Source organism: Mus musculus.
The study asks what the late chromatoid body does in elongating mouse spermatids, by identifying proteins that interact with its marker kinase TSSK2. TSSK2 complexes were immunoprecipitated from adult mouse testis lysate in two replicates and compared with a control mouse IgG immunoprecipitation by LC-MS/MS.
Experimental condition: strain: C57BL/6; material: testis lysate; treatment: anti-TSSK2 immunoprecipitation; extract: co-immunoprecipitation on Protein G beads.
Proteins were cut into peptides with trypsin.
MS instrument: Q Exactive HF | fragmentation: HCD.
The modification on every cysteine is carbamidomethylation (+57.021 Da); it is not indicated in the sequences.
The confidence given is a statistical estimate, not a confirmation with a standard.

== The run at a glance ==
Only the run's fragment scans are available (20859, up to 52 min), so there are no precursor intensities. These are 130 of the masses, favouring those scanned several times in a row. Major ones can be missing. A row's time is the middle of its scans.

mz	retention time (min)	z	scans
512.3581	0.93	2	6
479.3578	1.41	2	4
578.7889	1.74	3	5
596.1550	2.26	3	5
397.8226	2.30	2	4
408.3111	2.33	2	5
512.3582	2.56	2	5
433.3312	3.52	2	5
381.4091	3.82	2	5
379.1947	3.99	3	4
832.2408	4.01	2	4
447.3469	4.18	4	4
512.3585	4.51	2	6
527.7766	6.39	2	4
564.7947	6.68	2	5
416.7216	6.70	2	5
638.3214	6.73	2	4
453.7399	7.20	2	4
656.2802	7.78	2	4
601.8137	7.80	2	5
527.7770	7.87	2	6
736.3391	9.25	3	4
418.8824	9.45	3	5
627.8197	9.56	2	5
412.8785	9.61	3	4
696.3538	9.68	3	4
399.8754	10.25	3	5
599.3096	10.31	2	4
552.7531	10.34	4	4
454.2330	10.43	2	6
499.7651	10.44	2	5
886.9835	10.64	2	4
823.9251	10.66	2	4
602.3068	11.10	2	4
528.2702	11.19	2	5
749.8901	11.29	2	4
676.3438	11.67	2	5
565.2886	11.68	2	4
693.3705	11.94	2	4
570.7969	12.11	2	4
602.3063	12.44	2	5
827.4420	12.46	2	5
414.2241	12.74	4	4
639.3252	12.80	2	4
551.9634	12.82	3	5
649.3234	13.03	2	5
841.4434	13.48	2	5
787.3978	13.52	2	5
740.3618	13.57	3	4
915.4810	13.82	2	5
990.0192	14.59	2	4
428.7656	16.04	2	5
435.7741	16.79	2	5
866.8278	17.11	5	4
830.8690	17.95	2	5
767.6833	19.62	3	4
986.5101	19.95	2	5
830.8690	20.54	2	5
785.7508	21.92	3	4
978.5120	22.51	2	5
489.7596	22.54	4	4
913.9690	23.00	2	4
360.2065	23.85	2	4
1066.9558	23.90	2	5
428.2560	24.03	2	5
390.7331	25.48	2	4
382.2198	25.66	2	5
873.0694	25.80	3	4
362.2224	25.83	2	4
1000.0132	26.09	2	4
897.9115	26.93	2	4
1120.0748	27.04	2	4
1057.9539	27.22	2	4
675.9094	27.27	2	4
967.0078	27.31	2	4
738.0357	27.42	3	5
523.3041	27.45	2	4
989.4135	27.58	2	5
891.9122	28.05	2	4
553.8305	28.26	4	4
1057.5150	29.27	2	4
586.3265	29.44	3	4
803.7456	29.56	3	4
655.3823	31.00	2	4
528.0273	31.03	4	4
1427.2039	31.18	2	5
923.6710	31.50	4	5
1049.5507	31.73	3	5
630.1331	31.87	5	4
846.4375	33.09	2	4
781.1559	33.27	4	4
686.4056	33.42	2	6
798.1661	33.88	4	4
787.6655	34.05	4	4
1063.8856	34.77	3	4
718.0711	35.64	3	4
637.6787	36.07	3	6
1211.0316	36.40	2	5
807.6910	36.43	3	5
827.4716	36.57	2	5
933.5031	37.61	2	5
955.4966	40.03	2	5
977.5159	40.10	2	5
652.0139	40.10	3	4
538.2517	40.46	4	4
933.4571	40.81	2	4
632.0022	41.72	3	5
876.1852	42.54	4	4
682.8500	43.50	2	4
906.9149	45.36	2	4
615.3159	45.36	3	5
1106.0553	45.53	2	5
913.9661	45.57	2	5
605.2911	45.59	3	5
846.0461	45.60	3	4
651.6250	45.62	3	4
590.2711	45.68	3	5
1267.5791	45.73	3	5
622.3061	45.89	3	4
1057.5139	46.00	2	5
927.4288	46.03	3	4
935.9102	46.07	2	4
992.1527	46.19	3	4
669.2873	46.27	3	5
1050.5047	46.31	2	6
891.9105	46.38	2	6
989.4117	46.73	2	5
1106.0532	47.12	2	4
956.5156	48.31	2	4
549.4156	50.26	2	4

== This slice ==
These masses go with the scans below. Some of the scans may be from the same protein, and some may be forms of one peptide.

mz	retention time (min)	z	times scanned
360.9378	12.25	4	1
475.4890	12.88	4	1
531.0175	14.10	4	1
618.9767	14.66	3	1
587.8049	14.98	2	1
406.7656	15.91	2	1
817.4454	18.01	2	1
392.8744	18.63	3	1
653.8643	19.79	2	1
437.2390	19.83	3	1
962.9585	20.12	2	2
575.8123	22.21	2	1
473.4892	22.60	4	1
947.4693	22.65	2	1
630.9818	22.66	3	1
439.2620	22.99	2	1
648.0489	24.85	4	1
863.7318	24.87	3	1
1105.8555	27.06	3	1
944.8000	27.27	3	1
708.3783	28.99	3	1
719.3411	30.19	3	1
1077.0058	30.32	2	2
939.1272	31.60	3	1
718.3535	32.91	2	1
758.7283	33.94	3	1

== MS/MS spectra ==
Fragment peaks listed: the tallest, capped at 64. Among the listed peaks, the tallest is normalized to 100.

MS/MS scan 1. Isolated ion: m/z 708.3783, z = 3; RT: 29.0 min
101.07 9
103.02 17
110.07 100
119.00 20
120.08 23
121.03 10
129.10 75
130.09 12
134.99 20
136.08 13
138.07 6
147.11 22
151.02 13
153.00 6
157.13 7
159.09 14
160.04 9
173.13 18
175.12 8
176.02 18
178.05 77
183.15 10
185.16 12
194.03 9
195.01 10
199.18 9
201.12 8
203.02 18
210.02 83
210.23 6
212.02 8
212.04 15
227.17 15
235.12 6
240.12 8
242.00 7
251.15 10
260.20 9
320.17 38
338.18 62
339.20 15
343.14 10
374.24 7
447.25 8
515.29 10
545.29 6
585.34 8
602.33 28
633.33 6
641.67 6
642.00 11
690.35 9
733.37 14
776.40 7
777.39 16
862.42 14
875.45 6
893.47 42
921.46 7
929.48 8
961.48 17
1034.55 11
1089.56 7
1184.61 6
Best candidate: SLHPLQMGGLKVEMPMNLK (near certain, 99%)
Protein: Beta-gamma crystallin domain containing 3 (Crybg3, A0A338P6N4)
Annotated peaks:
ion	m/z
immonium Q	101.07
immonium H	110.07
y1-H2O	129.10
y1-NH3	130.09
y1	147.11
a2	173.13
b2	201.12
y2	260.20
b3-H2O	320.17
b3	338.18
internal PLQ	339.20
internal PMN	343.14
y3	374.24
y9++	545.29
y5	602.33
y17+++	641.67
y17+++ M+1	642.00
y6	733.37
y7	862.42
b16++	875.45
y16++	893.47
b9	921.46
y8	961.48
b10	1034.55
y9	1089.56

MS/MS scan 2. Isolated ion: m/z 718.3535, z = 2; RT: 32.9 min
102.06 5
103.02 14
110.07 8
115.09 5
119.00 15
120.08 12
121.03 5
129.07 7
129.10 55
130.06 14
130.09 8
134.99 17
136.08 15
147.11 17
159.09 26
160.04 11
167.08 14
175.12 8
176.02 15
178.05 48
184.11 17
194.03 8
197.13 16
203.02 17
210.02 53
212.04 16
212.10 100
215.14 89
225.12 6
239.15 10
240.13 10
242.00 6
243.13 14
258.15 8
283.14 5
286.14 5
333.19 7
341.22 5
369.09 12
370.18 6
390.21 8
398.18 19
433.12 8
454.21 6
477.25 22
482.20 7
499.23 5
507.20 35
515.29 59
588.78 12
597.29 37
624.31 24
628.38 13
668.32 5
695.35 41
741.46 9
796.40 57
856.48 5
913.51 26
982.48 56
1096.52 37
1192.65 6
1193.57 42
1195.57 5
Best candidate: EIPNWTAFSGWK (near certain, 99%)
Protein: Beta-gamma crystallin domain containing 3 (Crybg3, A0A338P6N4)
Annotated peaks:
ion	m/z
a1	102.06
immonium F	120.08
y1-H2O	129.10
y1-NH3	130.09
y1	147.11
immonium W	159.09
internal PN-CO	184.11
internal PN	212.10
a2	215.14
b2-H2O	225.12
b2	243.13
y2	333.19
y3	390.21
internal PNW	398.18
y4	477.25
internal PNWT	499.23
y10-NH3++	588.78
y10++	597.29
y5	624.31
y6	695.35
y7	796.40
y8	982.48
y9	1096.52
y10	1193.57

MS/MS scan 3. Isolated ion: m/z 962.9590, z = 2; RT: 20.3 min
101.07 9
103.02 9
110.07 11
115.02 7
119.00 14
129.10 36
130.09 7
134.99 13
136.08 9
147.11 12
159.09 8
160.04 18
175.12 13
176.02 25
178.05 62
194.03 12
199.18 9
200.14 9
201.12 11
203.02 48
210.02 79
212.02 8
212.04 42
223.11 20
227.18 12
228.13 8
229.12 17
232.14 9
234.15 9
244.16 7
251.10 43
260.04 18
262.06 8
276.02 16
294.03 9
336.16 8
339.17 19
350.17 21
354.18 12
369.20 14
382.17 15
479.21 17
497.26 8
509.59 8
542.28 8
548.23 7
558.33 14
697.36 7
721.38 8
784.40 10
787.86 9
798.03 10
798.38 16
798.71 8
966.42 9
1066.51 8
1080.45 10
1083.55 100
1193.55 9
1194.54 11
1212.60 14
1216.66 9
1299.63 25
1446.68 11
Best candidate: SYVEFSEPTTSSLQHGR (near certain, 99%)
Protein: Beta-gamma crystallin domain containing 3 (Crybg3, A0A338P6N4)
Annotated peaks:
ion	m/z
immonium Q	101.07
immonium H	110.07
immonium Y	136.08
y1	175.12
a2	223.11
y2	232.14
b2	251.10
b3	350.17
y3	369.20
b4	479.21
y4	497.26
y10++	542.28
y7	784.40
y10	1083.55
y11	1212.60
y12	1299.63

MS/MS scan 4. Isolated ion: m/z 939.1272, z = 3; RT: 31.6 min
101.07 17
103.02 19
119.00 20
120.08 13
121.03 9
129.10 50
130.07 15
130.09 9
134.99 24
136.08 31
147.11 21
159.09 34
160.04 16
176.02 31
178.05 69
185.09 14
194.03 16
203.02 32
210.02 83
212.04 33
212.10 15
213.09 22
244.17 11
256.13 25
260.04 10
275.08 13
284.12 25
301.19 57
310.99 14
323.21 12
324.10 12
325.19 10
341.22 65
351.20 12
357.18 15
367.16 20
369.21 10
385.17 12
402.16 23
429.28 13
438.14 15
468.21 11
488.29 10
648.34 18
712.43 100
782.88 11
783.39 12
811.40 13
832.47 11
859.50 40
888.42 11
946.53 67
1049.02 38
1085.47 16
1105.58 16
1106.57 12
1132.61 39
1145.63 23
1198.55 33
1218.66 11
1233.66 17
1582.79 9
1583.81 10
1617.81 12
Best candidate: YKQEVYCNIPDATTWSFPNGALIK (very likely, 90%)
Protein: Beta-gamma crystallin domain containing 3 (Crybg3, A0A338P6N4)
Annotated peaks:
ion	m/z
immonium Q	101.07
immonium F	120.08
y1-H2O	129.10
y1-NH3	130.09
immonium Y	136.08
y1	147.11
immonium W	159.09
internal PDA	284.12
internal NIP	325.19
internal PDAT	385.17
internal YCN	438.14
b5	648.34
y7	712.43
b6	811.40
y8	859.50
y9	946.53
b8	1085.47
y10	1132.61
b9	1198.55
y11	1233.66
y15	1617.81

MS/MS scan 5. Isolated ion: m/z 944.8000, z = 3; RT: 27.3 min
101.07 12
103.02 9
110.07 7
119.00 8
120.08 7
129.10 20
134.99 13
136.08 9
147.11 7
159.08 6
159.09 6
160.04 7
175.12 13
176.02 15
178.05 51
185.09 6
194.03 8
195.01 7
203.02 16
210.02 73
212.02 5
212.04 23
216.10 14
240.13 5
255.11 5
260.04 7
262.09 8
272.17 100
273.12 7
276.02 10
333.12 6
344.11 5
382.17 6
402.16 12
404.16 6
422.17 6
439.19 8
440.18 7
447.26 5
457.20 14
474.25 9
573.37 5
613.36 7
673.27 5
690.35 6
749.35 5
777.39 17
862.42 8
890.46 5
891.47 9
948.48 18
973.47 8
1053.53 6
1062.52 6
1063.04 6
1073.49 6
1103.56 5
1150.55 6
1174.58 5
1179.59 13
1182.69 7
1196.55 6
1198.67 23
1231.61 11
Best candidate: TNGTTPGVTIMQTDALGPAFENTKDPR (very likely, 90%)
Protein: Beta-gamma crystallin domain containing 3 (Crybg3, A0A338P6N4)
Annotated peaks:
ion	m/z
immonium Q	101.07
immonium F	120.08
y1	175.12
b2	216.10
b3-H2O	255.11
y2	272.17
b3	273.12
b5-H2O	457.20
y10	1174.58
y22++	1179.59
y11	1231.61

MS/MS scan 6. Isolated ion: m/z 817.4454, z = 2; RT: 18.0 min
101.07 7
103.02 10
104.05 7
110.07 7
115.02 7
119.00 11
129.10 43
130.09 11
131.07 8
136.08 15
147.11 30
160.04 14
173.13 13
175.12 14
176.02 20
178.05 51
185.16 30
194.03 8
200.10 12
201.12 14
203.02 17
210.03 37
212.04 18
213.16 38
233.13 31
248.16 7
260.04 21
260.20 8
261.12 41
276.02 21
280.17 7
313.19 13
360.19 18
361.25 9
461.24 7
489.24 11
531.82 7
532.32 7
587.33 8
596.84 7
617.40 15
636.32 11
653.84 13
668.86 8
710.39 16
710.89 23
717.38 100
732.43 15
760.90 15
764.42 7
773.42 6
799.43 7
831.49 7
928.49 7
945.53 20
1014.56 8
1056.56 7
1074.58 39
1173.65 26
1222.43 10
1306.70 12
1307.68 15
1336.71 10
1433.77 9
Best candidate: LSPYVENVDKQTLK (near certain, 99%)
Protein: Beta-gamma crystallin domain containing 3 (Crybg3, A0A338P6N4)
Annotated peaks:
ion	m/z
immonium Q	101.07
y1-H2O	129.10
y1-NH3	130.09
immonium Y	136.08
y1	147.11
a2	173.13
b2	201.12
y2	260.20
b3-H2O	280.17
internal PYV	360.19
y3	361.25
b4	461.24
internal PYVE	489.24
y10++	587.33
y5	617.40
y11++	668.86
y12++	717.38
y6	732.43
y13++	760.90
y7	831.49
y8	945.53
y9-H2O	1056.56
y9	1074.58
y10	1173.65
y11	1336.71
y12	1433.77

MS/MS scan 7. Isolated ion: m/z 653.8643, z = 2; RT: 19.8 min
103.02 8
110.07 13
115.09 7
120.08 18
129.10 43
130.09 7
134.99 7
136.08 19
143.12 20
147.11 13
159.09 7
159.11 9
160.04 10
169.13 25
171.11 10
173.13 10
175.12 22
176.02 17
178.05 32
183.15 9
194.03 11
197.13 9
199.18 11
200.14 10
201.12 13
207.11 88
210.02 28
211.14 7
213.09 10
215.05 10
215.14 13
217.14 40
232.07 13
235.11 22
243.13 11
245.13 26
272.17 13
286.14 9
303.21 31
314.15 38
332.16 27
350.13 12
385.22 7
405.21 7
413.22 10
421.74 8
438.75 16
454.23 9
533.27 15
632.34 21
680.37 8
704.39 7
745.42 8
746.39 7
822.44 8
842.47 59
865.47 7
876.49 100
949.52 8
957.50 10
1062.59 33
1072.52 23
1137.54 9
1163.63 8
Best candidate: IMSVPVVYDKR (near certain, 99%)
Protein: Beta-gamma crystallin domain containing 3 (Crybg3, A0A338P6N4)
Annotated peaks:
ion	m/z
immonium Y	136.08
y1	175.12
a2	217.14
b2	245.13
y2	303.21
b3-H2O	314.15
b3	332.16
b4-H2O	413.22
y7++	438.75
y5	680.37
y7	876.49
y9	1062.59

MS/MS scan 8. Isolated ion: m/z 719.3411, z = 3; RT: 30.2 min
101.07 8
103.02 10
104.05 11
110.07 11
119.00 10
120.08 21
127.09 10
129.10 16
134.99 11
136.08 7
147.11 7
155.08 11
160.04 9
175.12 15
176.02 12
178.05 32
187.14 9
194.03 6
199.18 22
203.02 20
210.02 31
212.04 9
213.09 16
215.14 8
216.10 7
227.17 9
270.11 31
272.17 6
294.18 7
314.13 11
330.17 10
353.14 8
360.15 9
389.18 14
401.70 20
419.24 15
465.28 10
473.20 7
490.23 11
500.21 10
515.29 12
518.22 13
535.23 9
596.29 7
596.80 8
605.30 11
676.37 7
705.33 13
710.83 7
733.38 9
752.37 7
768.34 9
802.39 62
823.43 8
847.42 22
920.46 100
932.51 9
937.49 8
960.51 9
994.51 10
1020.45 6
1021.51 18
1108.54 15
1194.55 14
Best candidate: GSQSLLFPDTSSMPGLACER at M+3 (very likely, 90%)
Protein: Beta-gamma crystallin domain containing 3 (Crybg3, A0A338P6N4)
Annotated peaks:
ion	m/z
immonium Q	101.07
immonium M	104.05
immonium F	120.08
y1	175.12
b4	360.15
y7++	401.70
y4	535.23
y6	705.33
b7	733.38
y7	802.39
y9	1020.45

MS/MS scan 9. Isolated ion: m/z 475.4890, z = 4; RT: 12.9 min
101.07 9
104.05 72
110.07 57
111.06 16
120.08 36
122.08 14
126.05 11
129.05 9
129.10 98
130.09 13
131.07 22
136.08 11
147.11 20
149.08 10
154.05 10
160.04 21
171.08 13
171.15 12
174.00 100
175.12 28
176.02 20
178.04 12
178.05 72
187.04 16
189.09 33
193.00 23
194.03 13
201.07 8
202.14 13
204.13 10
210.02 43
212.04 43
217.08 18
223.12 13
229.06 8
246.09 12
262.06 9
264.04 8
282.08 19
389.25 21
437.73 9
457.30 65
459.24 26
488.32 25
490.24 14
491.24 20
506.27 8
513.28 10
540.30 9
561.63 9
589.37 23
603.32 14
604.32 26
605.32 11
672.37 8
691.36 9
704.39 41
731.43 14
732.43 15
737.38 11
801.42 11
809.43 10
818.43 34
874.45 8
Best candidate: SESRTDLVHHFEKEGK (very likely, 90%)
Protein: Beta-gamma crystallin domain containing 3 (Crybg3, A0A338P6N4)
Annotated peaks:
ion	m/z
immonium H	110.07
immonium F	120.08
y1-H2O	129.10
y1-NH3	130.09
y1	147.11
a2	189.09
y2	204.13
b2	217.08
y7++	437.73
y14+++	561.63
y10-H2O++	603.32
y6	737.38
y7	874.45

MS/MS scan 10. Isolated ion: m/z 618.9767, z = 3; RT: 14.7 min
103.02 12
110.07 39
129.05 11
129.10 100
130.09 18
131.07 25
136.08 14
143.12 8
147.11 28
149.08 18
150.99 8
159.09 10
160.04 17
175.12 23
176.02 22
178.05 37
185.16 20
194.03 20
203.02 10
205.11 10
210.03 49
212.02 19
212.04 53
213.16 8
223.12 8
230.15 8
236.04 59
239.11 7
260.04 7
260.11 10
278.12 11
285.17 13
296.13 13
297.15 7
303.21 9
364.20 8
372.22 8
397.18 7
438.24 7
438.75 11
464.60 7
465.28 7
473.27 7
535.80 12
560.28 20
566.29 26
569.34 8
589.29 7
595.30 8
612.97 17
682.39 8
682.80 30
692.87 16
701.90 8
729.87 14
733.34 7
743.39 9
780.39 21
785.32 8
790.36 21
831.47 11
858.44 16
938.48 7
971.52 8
Best candidate: ASHTCLDVIGGRDTPGAK (very likely, 90%)
Protein: Beta-gamma crystallin domain containing 3 (Crybg3, A0A338P6N4)
Annotated peaks:
ion	m/z
immonium H	110.07
y1-H2O	129.10
y1-NH3	130.09
y1	147.11
b3-H2O	278.12
b3	296.13
y4	372.22
b4	397.18
y5	473.27
y11++	535.80
y16+++	566.29
y17+++	595.30
precursor-H2O+++	612.97
y14++	729.87
b14-H2O++	733.34
y15++	780.39
b7	785.32
y9	858.44
y10	971.52

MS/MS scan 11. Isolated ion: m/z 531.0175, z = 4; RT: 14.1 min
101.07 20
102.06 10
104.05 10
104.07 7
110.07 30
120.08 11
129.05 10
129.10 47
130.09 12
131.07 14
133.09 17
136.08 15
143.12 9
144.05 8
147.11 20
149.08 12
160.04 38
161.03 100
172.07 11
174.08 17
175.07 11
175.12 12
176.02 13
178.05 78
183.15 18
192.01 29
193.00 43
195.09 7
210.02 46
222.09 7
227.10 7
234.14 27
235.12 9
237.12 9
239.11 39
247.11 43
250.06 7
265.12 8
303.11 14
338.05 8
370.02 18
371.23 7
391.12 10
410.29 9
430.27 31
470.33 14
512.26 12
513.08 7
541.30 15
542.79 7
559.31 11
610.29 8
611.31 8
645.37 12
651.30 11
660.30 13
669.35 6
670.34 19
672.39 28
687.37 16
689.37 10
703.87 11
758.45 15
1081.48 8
Best candidate: THSSETGTRFGGTLQEPVSK at M+2 (very likely, 90%)
Protein: Beta-gamma crystallin domain containing 3 (Crybg3, A0A338P6N4)
Annotated peaks:
ion	m/z
immonium Q	101.07
immonium E	102.06
immonium H	110.07
immonium F	120.08
y1-H2O	129.10
y1-NH3	130.09
y1	147.11
y2	234.14
b2	239.11
y4	430.27
y5-H2O	541.30
y5	559.31
b13-H2O++	651.30
b13++	660.30
y6-H2O	669.35
y6-NH3	670.34
y6	687.37

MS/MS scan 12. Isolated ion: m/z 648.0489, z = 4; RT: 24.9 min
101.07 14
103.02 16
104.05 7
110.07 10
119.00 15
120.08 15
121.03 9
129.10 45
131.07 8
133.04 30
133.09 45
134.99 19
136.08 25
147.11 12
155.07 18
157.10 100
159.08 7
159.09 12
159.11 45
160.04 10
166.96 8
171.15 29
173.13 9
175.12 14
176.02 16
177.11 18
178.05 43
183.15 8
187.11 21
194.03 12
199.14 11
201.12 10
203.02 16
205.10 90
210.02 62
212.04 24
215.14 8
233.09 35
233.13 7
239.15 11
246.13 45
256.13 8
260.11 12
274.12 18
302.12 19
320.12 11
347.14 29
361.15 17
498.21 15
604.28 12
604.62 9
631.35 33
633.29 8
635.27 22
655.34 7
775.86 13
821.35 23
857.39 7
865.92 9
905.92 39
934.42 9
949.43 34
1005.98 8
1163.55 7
Best candidate: TMSVCISPYSGKDTQIWHYCR (near certain, 99%)
Protein: Beta-gamma crystallin domain containing 3 (Crybg3, A0A338P6N4)
Annotated peaks:
ion	m/z
immonium Q	101.07
immonium M	104.05
immonium H	110.07
immonium C(cam)	133.04
immonium Y	136.08
immonium W	159.09
y1	175.12
a2	205.10
b2	233.09
b3-H2O	302.12
b3	320.12
internal SVC	347.14
internal CIS	361.15
y3	498.21
y14+++	604.28
y15+++	633.29
y4	635.27
y12++	775.86
y5	821.35
y13++	857.39
y14++	905.92
y6	934.42
y15++	949.43
y16++	1005.98
y8	1163.55

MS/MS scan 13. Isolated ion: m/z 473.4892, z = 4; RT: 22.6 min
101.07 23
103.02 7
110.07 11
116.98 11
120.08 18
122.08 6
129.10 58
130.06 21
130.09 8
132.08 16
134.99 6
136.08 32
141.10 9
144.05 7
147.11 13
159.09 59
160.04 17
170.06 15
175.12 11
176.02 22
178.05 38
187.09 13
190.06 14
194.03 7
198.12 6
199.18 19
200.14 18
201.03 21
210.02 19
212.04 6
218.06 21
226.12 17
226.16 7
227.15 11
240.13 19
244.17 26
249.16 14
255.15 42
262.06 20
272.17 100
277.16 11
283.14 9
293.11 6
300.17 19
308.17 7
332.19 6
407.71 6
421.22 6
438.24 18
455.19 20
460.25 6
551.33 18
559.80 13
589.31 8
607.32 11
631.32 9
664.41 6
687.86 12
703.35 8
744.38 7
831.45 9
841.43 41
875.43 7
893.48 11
Best candidate: GCWILYEKPHFQGQK (near certain, 99%)
Protein: Beta-gamma crystallin domain containing 3 (Crybg3, A0A338P6N4)
Annotated peaks:
ion	m/z
immonium Q	101.07
immonium H	110.07
immonium F	120.08
y1-H2O	129.10
y1-NH3	130.09
immonium Y	136.08
y1	147.11
immonium W	159.09
a2	190.06
b2	218.06
y3	332.19
y7++	421.22
y4	460.25
y5	607.32
y10++	631.32
y11++	687.86
y6	744.38
y7	841.43

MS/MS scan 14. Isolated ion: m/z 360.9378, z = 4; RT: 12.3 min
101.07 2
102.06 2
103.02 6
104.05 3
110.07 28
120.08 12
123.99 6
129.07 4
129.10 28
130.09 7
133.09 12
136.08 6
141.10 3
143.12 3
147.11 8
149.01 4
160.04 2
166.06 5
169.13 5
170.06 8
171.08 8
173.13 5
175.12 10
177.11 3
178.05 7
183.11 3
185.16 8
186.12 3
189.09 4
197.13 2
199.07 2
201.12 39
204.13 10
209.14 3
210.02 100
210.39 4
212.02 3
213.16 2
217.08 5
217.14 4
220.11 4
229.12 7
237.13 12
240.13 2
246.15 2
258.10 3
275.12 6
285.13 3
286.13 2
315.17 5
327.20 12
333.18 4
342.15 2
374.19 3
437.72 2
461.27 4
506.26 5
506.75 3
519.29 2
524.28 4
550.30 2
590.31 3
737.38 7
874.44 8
Best candidate: TDLVHHFEKEGK at M+1 (near certain, 99%)
Protein: Beta-gamma crystallin domain containing 3 (Crybg3, A0A338P6N4)
Annotated peaks:
ion	m/z
immonium E	102.06
immonium H	110.07
immonium F	120.08
y1-H2O	129.10
y1-NH3	130.09
y1	147.11
y2-H2O	186.12
a2	189.09
b2-H2O	199.07
y2	204.13
b2	217.08
y3-H2O	315.17
y3	333.18
internal VHH	374.19
y7++	437.72
y4	461.27
y8++	506.26
y5	590.31
y6	737.38
y7	874.44

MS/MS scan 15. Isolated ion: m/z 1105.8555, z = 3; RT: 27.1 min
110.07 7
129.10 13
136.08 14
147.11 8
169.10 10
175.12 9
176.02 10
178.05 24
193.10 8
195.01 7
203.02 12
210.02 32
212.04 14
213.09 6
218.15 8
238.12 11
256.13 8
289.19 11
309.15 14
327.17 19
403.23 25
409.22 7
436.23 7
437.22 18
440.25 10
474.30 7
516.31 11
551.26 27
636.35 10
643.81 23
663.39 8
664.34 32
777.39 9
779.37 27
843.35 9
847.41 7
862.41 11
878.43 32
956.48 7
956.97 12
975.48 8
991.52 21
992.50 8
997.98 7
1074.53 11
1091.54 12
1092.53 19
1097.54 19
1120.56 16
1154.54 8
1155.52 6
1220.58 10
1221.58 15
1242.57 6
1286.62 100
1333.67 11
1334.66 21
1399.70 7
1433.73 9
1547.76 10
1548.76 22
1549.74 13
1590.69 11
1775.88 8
Best candidate: GYESPTLSKDYEGYPASAIPDVQEEDTVVR (very likely, 90%)
Protein: Beta-gamma crystallin domain containing 3 (Crybg3, A0A338P6N4)
Annotated peaks:
ion	m/z
immonium Y	136.08
y1	175.12
a2	193.10
internal PAS-H2O	238.12
internal PAS	256.13
internal PASA	327.17
y4	474.30
y11++	643.81
y7	847.41
y8	975.48
y9	1074.53
y11	1286.62
y12	1399.70
b14	1590.69
Probably mixed in: LGEHNIDVLEGNEQFINAAK (2+), giving y1 147.11, y2 218.15, y3 289.19, y4 403.23, b4 437.22, y5 516.31, b5 551.26, b6 664.34, b7 779.37, b8 878.43, b9 991.52, y10 1091.54, b10 1120.56, y12 1333.67, y14 1547.76

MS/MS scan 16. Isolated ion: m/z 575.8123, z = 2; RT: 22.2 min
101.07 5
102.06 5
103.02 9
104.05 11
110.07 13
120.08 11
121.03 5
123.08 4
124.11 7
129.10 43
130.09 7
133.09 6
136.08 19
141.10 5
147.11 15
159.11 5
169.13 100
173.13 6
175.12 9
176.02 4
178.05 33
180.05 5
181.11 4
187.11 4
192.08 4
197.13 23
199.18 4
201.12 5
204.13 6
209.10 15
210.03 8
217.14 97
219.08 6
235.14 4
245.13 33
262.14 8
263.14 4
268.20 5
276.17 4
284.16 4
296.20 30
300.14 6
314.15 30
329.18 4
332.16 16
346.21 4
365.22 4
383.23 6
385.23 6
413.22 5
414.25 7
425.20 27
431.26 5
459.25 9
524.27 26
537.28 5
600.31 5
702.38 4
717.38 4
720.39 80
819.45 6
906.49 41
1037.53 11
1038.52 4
Compared with scan 7, this peptide measures about 156.10 Da lighter. Shared peaks include scan 7's b2 and b3. Shifted by that mass: that scan's y2 to 147.11 (y1 here), y5 to 524.27 (y4 here), y7 to 720.39 (y6 here), y9 to 906.49 (y8 here).
Best candidate: IMSVPVVYDK (near certain, 99%)
Protein: Beta-gamma crystallin domain containing 3 (Crybg3, A0A338P6N4)
Annotated peaks:
ion	m/z
immonium M	104.05
y1-H2O	129.10
y1-NH3	130.09
immonium Y	136.08
y1	147.11
internal SV-CO	159.11
internal VP-CO	169.13
internal SV	187.11
internal VP	197.13
a2	217.14
internal MS	219.08
internal VY-CO	235.14
b2	245.13
y2	262.14
internal VY	263.14
internal SVP	284.16
internal VPV	296.20
b3-H2O	314.15
b3	332.16
internal SVPV	383.23
b4-H2O	413.22
y3	425.20
y4	524.27
y6-H2O	702.38
y6	720.39
y7	819.45
y8	906.49
y9	1037.53

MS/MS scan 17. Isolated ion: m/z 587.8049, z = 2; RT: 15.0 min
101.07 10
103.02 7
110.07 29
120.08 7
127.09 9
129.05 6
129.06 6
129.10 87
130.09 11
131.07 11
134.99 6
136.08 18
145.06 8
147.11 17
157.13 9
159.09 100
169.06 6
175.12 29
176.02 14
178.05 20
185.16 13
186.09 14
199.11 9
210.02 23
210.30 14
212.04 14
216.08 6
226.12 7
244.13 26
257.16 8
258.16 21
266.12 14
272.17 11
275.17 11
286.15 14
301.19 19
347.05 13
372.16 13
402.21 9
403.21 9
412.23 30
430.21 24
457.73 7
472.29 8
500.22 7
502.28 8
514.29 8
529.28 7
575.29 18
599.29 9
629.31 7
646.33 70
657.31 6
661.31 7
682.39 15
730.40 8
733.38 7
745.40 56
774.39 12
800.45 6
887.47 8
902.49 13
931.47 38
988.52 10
Best candidate: SGVWVAYHQK (near certain, 99%)
Protein: Beta-gamma crystallin domain containing 3 (Crybg3, A0A338P6N4)
Annotated peaks:
ion	m/z
immonium Q	101.07
immonium H	110.07
y1-H2O	129.10
y1-NH3	130.09
immonium Y	136.08
b2	145.06
y1	147.11
immonium W	159.09
b3-H2O	226.12
b3	244.13
y2-H2O	257.16
internal VW-CO	258.16
internal HQ	266.12
y2	275.17
internal VW	286.15
internal AYH	372.16
a4	402.21
y3	412.23
b4	430.21
y7-NH3++	457.73
internal AYHQ	500.22
b5	529.28
y4	575.29
y5	646.33
y6	745.40
y7	931.47

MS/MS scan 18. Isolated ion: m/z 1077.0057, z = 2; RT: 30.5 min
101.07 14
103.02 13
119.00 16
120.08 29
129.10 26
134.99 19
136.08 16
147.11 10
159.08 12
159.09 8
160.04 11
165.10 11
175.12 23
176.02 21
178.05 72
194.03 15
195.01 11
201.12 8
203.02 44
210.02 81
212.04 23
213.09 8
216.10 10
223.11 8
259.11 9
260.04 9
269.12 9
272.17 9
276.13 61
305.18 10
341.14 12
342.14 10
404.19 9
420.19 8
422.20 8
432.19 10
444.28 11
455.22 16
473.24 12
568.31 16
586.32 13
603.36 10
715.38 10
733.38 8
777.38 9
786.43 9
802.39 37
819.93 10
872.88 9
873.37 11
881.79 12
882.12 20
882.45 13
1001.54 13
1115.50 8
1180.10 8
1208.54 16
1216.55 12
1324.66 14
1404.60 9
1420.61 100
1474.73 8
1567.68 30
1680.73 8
Best candidate: GSQSLLFPDTSSMPGLACER (very likely, 90%)
Protein: Beta-gamma crystallin domain containing 3 (Crybg3, A0A338P6N4)
Annotated peaks:
ion	m/z
immonium Q	101.07
immonium F	120.08
y1	175.12
b4-H2O	342.14
b5-H2O	455.22
b5	473.24
b6-H2O	568.31
b6	586.32
b7-H2O	715.38
b7	733.38
y7	802.39
y11	1208.54
y13	1420.61
y14	1567.68

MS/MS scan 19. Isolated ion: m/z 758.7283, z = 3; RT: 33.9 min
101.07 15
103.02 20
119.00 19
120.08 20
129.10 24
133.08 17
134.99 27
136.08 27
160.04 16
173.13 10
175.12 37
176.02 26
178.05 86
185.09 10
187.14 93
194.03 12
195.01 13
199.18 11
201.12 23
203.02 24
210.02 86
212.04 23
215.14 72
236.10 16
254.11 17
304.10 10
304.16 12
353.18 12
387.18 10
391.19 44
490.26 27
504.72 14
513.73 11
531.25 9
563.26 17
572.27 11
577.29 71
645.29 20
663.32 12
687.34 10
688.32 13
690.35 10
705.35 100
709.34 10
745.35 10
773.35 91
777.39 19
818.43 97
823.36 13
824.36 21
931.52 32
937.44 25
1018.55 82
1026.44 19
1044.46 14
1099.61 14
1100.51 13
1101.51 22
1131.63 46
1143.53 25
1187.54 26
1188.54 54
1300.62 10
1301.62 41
Best candidate: SRESANQPSSVLSLLQSVSER (near certain, 99%)
Protein: Beta-gamma crystallin domain containing 3 (Crybg3, A0A338P6N4)
Annotated peaks:
ion	m/z
immonium Q	101.07
internal LS-CO	173.13
y1	175.12
internal PS	185.09
internal LS	201.12
y2	304.16
y6++	353.18
b7++	387.18
y3	391.19
y4	490.26
b10-H2O++	513.73
b5	531.25
b11-H2O++	563.26
b11++	572.27
y5	577.29
b6	645.29
b13-H2O++	663.32
y6-H2O	687.34
y6-NH3	688.32
y6	705.35
b7	773.35
y7	818.43
y8	931.52
y9	1018.55
b10	1044.46
y10	1131.63
b11	1143.53

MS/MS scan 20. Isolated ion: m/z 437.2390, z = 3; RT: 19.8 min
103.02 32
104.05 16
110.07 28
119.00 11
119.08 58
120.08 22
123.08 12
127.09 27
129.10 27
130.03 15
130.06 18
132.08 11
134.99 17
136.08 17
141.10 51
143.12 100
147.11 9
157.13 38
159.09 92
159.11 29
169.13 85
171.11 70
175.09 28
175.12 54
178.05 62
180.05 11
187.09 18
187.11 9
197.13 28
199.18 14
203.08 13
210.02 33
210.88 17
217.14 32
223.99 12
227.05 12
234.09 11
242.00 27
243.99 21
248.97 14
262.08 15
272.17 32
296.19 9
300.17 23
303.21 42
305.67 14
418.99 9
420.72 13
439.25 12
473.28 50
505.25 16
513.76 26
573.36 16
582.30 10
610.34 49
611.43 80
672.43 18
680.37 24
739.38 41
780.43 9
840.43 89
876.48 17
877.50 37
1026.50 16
Best candidate: VALWTEHGQLR (near certain, 99%)
Protein: Beta-gamma crystallin domain containing 3 (Crybg3, A0A338P6N4)
Annotated peaks:
ion	m/z
immonium H	110.07
a2	143.12
immonium W	159.09
b2	171.11
y1	175.12
y5++	305.67
y7++	420.72
y4	473.28
y8-NH3++	505.25
y8++	513.76
y5	610.34
y6	739.38
y7	840.43
y8	1026.50

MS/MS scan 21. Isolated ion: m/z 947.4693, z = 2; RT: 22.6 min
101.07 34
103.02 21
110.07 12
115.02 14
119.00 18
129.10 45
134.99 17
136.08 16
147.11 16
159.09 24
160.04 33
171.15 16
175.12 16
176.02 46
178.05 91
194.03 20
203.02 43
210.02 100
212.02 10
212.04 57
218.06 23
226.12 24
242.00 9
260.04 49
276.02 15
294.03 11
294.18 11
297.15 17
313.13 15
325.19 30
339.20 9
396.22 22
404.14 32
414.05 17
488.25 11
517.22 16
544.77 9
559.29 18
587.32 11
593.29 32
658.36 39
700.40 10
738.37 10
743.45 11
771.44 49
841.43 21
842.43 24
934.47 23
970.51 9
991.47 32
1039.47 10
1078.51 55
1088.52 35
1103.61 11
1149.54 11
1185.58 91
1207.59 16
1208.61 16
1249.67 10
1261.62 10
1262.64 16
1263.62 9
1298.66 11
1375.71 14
Best candidate: GCWILYEKPHFQGQK at M+3 (long shot, 35%)
Protein: Beta-gamma crystallin domain containing 3 (Crybg3, A0A338P6N4), if the peptide is right
Annotated peaks:
ion	m/z
immonium Q	101.07
immonium H	110.07
y1-H2O	129.10
immonium Y	136.08
y1	147.11
immonium W	159.09
b2	218.06
b3	404.14
b4	517.22
y7	841.43
y7 M+1	842.43
y10	1261.62

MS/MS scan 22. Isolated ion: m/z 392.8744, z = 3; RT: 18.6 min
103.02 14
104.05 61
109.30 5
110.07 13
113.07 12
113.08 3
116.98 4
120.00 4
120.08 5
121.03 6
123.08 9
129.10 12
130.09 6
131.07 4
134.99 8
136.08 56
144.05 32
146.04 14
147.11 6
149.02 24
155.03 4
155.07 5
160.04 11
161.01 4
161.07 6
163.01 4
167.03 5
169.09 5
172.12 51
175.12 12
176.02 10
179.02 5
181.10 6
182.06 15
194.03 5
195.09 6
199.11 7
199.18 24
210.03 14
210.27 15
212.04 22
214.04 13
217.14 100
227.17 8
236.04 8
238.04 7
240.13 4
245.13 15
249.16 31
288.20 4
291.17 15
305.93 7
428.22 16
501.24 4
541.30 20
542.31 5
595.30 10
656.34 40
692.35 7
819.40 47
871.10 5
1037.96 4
Best candidate: MIIYDLHGSK (near certain, 99%)
Protein: Beta-gamma crystallin domain containing 3 (Crybg3, A0A338P6N4)
Annotated peaks:
ion	m/z
immonium M	104.05
immonium H	110.07
y1-H2O	129.10
y1-NH3	130.09
immonium Y	136.08
y1	147.11
internal HG	195.09
internal II-CO	199.18
a2	217.14
internal II	227.17
b2	245.13
y3	291.17
y4	428.22
y5	541.30
y6	656.34
y7	819.40

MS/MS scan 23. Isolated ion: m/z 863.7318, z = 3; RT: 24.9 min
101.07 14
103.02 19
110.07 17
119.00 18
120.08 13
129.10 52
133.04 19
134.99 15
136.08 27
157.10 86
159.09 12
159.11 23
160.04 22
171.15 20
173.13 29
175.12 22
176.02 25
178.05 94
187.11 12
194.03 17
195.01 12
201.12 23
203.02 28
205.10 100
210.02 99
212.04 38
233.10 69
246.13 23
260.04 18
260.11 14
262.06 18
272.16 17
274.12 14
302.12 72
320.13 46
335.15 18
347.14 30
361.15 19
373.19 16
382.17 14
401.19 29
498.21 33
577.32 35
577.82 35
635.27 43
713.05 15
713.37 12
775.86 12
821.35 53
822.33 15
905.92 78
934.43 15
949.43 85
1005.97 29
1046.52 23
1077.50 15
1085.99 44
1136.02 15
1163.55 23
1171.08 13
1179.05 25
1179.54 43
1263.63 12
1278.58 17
Same neutral mass as scan 12, at another charge and at about the same time. Recurring here: that scan's y4, y5, y6, y8, y12++, y14++, y15++ and y16++.
Best candidate: TMSVCISPYSGKDTQIWHYCR (near certain, 99%)
Protein: Beta-gamma crystallin domain containing 3 (Crybg3, A0A338P6N4)
Annotated peaks:
ion	m/z
immonium Q	101.07
immonium H	110.07
immonium C(cam)	133.04
immonium Y	136.08
immonium W	159.09
internal SV-CO	159.11
internal IS-CO	173.13
y1	175.12
internal SV	187.11
internal IS	201.12
a2	205.10
b2	233.10
internal CI-CO	246.13
internal VC	260.11
internal CI	274.12
b3-H2O	302.12
b3	320.13
y2	335.15
internal SVC	347.14
internal CIS	361.15
internal VCI	373.19
b4-H2O	401.19
y3	498.21
y4	635.27
y12++	775.86
y5	821.35
y14++	905.92
y6	934.43
y15++	949.43
y16++	1005.97
y17++	1085.99
y8	1163.55
y19++	1179.05
y9	1278.58

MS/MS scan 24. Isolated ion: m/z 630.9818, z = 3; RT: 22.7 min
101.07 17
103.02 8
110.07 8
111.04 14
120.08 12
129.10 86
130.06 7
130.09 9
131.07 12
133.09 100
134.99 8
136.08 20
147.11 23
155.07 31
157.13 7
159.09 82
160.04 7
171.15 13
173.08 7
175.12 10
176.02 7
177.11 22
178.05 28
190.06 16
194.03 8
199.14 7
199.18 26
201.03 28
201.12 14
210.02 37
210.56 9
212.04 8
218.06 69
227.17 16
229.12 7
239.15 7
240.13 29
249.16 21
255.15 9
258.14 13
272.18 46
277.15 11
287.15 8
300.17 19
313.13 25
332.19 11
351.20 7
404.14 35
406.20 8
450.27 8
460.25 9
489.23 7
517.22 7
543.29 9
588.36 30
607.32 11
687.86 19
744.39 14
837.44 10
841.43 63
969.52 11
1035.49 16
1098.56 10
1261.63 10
Same neutral mass as scan 13, at another charge and at about the same time. Recurring here: that scan's b2, y1, y3, y4, y5, y7 and y11++.
Best candidate: GCWILYEKPHFQGQK (near certain, 99%)
Protein: Beta-gamma crystallin domain containing 3 (Crybg3, A0A338P6N4)
Annotated peaks:
ion	m/z
immonium Q	101.07
immonium H	110.07
immonium F	120.08
y1-H2O	129.10
y1-NH3	130.09
immonium Y	136.08
y1	147.11
immonium W	159.09
a2	190.06
b2	218.06
y2-NH3	258.14
y3	332.19
b3	404.14
internal LYE	406.20
y4	460.25
a4	489.23
b4	517.22
y5	607.32
y11++	687.86
y13++	837.44
y7	841.43
y8	969.52
y9	1098.56
y10	1261.63

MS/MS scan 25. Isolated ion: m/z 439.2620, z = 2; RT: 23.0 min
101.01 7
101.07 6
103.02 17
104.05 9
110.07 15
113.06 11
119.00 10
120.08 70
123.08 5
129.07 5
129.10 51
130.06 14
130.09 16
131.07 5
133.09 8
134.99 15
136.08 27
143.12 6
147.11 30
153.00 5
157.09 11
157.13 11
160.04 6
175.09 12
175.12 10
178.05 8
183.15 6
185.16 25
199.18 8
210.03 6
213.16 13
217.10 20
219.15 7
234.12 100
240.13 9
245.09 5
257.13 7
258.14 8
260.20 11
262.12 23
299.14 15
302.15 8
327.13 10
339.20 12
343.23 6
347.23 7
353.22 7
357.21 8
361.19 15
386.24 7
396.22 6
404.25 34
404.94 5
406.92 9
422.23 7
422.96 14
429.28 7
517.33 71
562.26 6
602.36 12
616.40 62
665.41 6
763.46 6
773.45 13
Best candidate: NFVLGSIK (near certain, 99%)
Protein: Beta-gamma crystallin domain containing 3 (Crybg3, A0A338P6N4)
Annotated peaks:
ion	m/z
immonium F	120.08
y1-H2O	129.10
y1-NH3	130.09
y1	147.11
internal VL-CO	185.16
internal VL	213.16
a2	234.12
internal LGS-H2O	240.13
b2-NH3	245.09
internal LGS	258.14
y2	260.20
b2	262.12
y3	347.23
internal VLGS	357.21
b3	361.19
y4-H2O	386.24
y4	404.25
y5	517.33
y6	616.40

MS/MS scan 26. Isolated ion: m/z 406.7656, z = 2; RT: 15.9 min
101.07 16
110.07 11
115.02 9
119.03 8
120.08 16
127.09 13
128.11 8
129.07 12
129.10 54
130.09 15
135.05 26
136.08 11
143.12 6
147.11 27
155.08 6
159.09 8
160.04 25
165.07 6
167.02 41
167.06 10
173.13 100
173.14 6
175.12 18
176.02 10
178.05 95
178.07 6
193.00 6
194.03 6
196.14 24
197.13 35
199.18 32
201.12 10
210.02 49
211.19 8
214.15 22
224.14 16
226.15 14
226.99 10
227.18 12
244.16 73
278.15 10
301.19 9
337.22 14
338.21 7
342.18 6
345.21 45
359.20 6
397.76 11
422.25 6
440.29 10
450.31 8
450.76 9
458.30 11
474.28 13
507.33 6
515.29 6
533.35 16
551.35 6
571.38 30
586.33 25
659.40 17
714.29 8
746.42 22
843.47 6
Best candidate: QILLTPK (near certain, 99%)
Protein: Beta-gamma crystallin domain containing 3 (Crybg3, A0A338P6N4)
Annotated peaks:
ion	m/z
a1	101.07
y1-H2O	129.10
y1-NH3	130.09
y1	147.11
a2	214.15
b2-H2O	224.14
y2-H2O	226.15
y2	244.16
b3-H2O	337.22
b3-NH3	338.21
y3	345.21
precursor-H2O++	397.76
y4-H2O	440.29
b4-H2O	450.31
y4	458.30
b5-H2O	551.35
y5	571.38

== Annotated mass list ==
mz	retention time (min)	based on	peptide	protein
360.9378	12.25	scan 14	TDLVHHFEKEGK at M+1	Crybg3
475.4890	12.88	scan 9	SESRTDLVHHFEKEGK	Crybg3
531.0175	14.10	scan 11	THSSETGTRFGGTLQEPVSK at M+2	Crybg3
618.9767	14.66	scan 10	ASHTCLDVIGGRDTPGAK	Crybg3
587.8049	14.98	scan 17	SGVWVAYHQK	Crybg3
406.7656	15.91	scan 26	QILLTPK	Crybg3
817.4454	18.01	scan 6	LSPYVENVDKQTLK	Crybg3
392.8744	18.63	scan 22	MIIYDLHGSK	Crybg3
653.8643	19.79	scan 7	IMSVPVVYDKR	Crybg3
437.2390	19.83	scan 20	VALWTEHGQLR	Crybg3
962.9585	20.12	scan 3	SYVEFSEPTTSSLQHGR	Crybg3
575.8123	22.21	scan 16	IMSVPVVYDK	Crybg3
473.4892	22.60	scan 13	GCWILYEKPHFQGQK	Crybg3
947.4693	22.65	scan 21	GCWILYEKPHFQGQK at M+3 (only a guess)	Crybg3, if the peptide is right
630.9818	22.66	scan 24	GCWILYEKPHFQGQK	Crybg3
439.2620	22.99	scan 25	NFVLGSIK	Crybg3
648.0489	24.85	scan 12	TMSVCISPYSGKDTQIWHYCR	Crybg3
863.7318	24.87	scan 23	TMSVCISPYSGKDTQIWHYCR	Crybg3
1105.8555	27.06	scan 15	GYESPTLSKDYEGYPASAIPDVQEEDTVVR	Crybg3
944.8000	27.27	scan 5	TNGTTPGVTIMQTDALGPAFENTKDPR	Crybg3
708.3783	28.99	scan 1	SLHPLQMGGLKVEMPMNLK	Crybg3
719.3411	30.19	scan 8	GSQSLLFPDTSSMPGLACER at M+3	Crybg3
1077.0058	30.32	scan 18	GSQSLLFPDTSSMPGLACER	Crybg3
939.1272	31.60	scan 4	YKQEVYCNIPDATTWSFPNGALIK	Crybg3
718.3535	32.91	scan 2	EIPNWTAFSGWK	Crybg3
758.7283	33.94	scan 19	SRESANQPSSVLSLLQSVSER	Crybg3

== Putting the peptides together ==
- Scans 1, 2, 3, 4, 5, 6, 7, 8, 9, 10, 11, 12, 13, 14, 15, 16, 17, 18, 19, 20, 22, 23, 24, 25 and 26: 22 peptides of Beta-gamma crystallin domain containing 3 (Crybg3, A0A338P6N4). These scans cover residues 1854-1880, 1914-1943, 1947-1957, 2005-2040, 2096-2116, 2176-2192, 2226-2245, 2256-2269, 2277-2310, 2314-2328, 2353-2360, 2442-2460, 2594-2603, 2789-2807, 2844-2864 and 2871-2899 of its 2952 residues. Scan 21 may belong here too.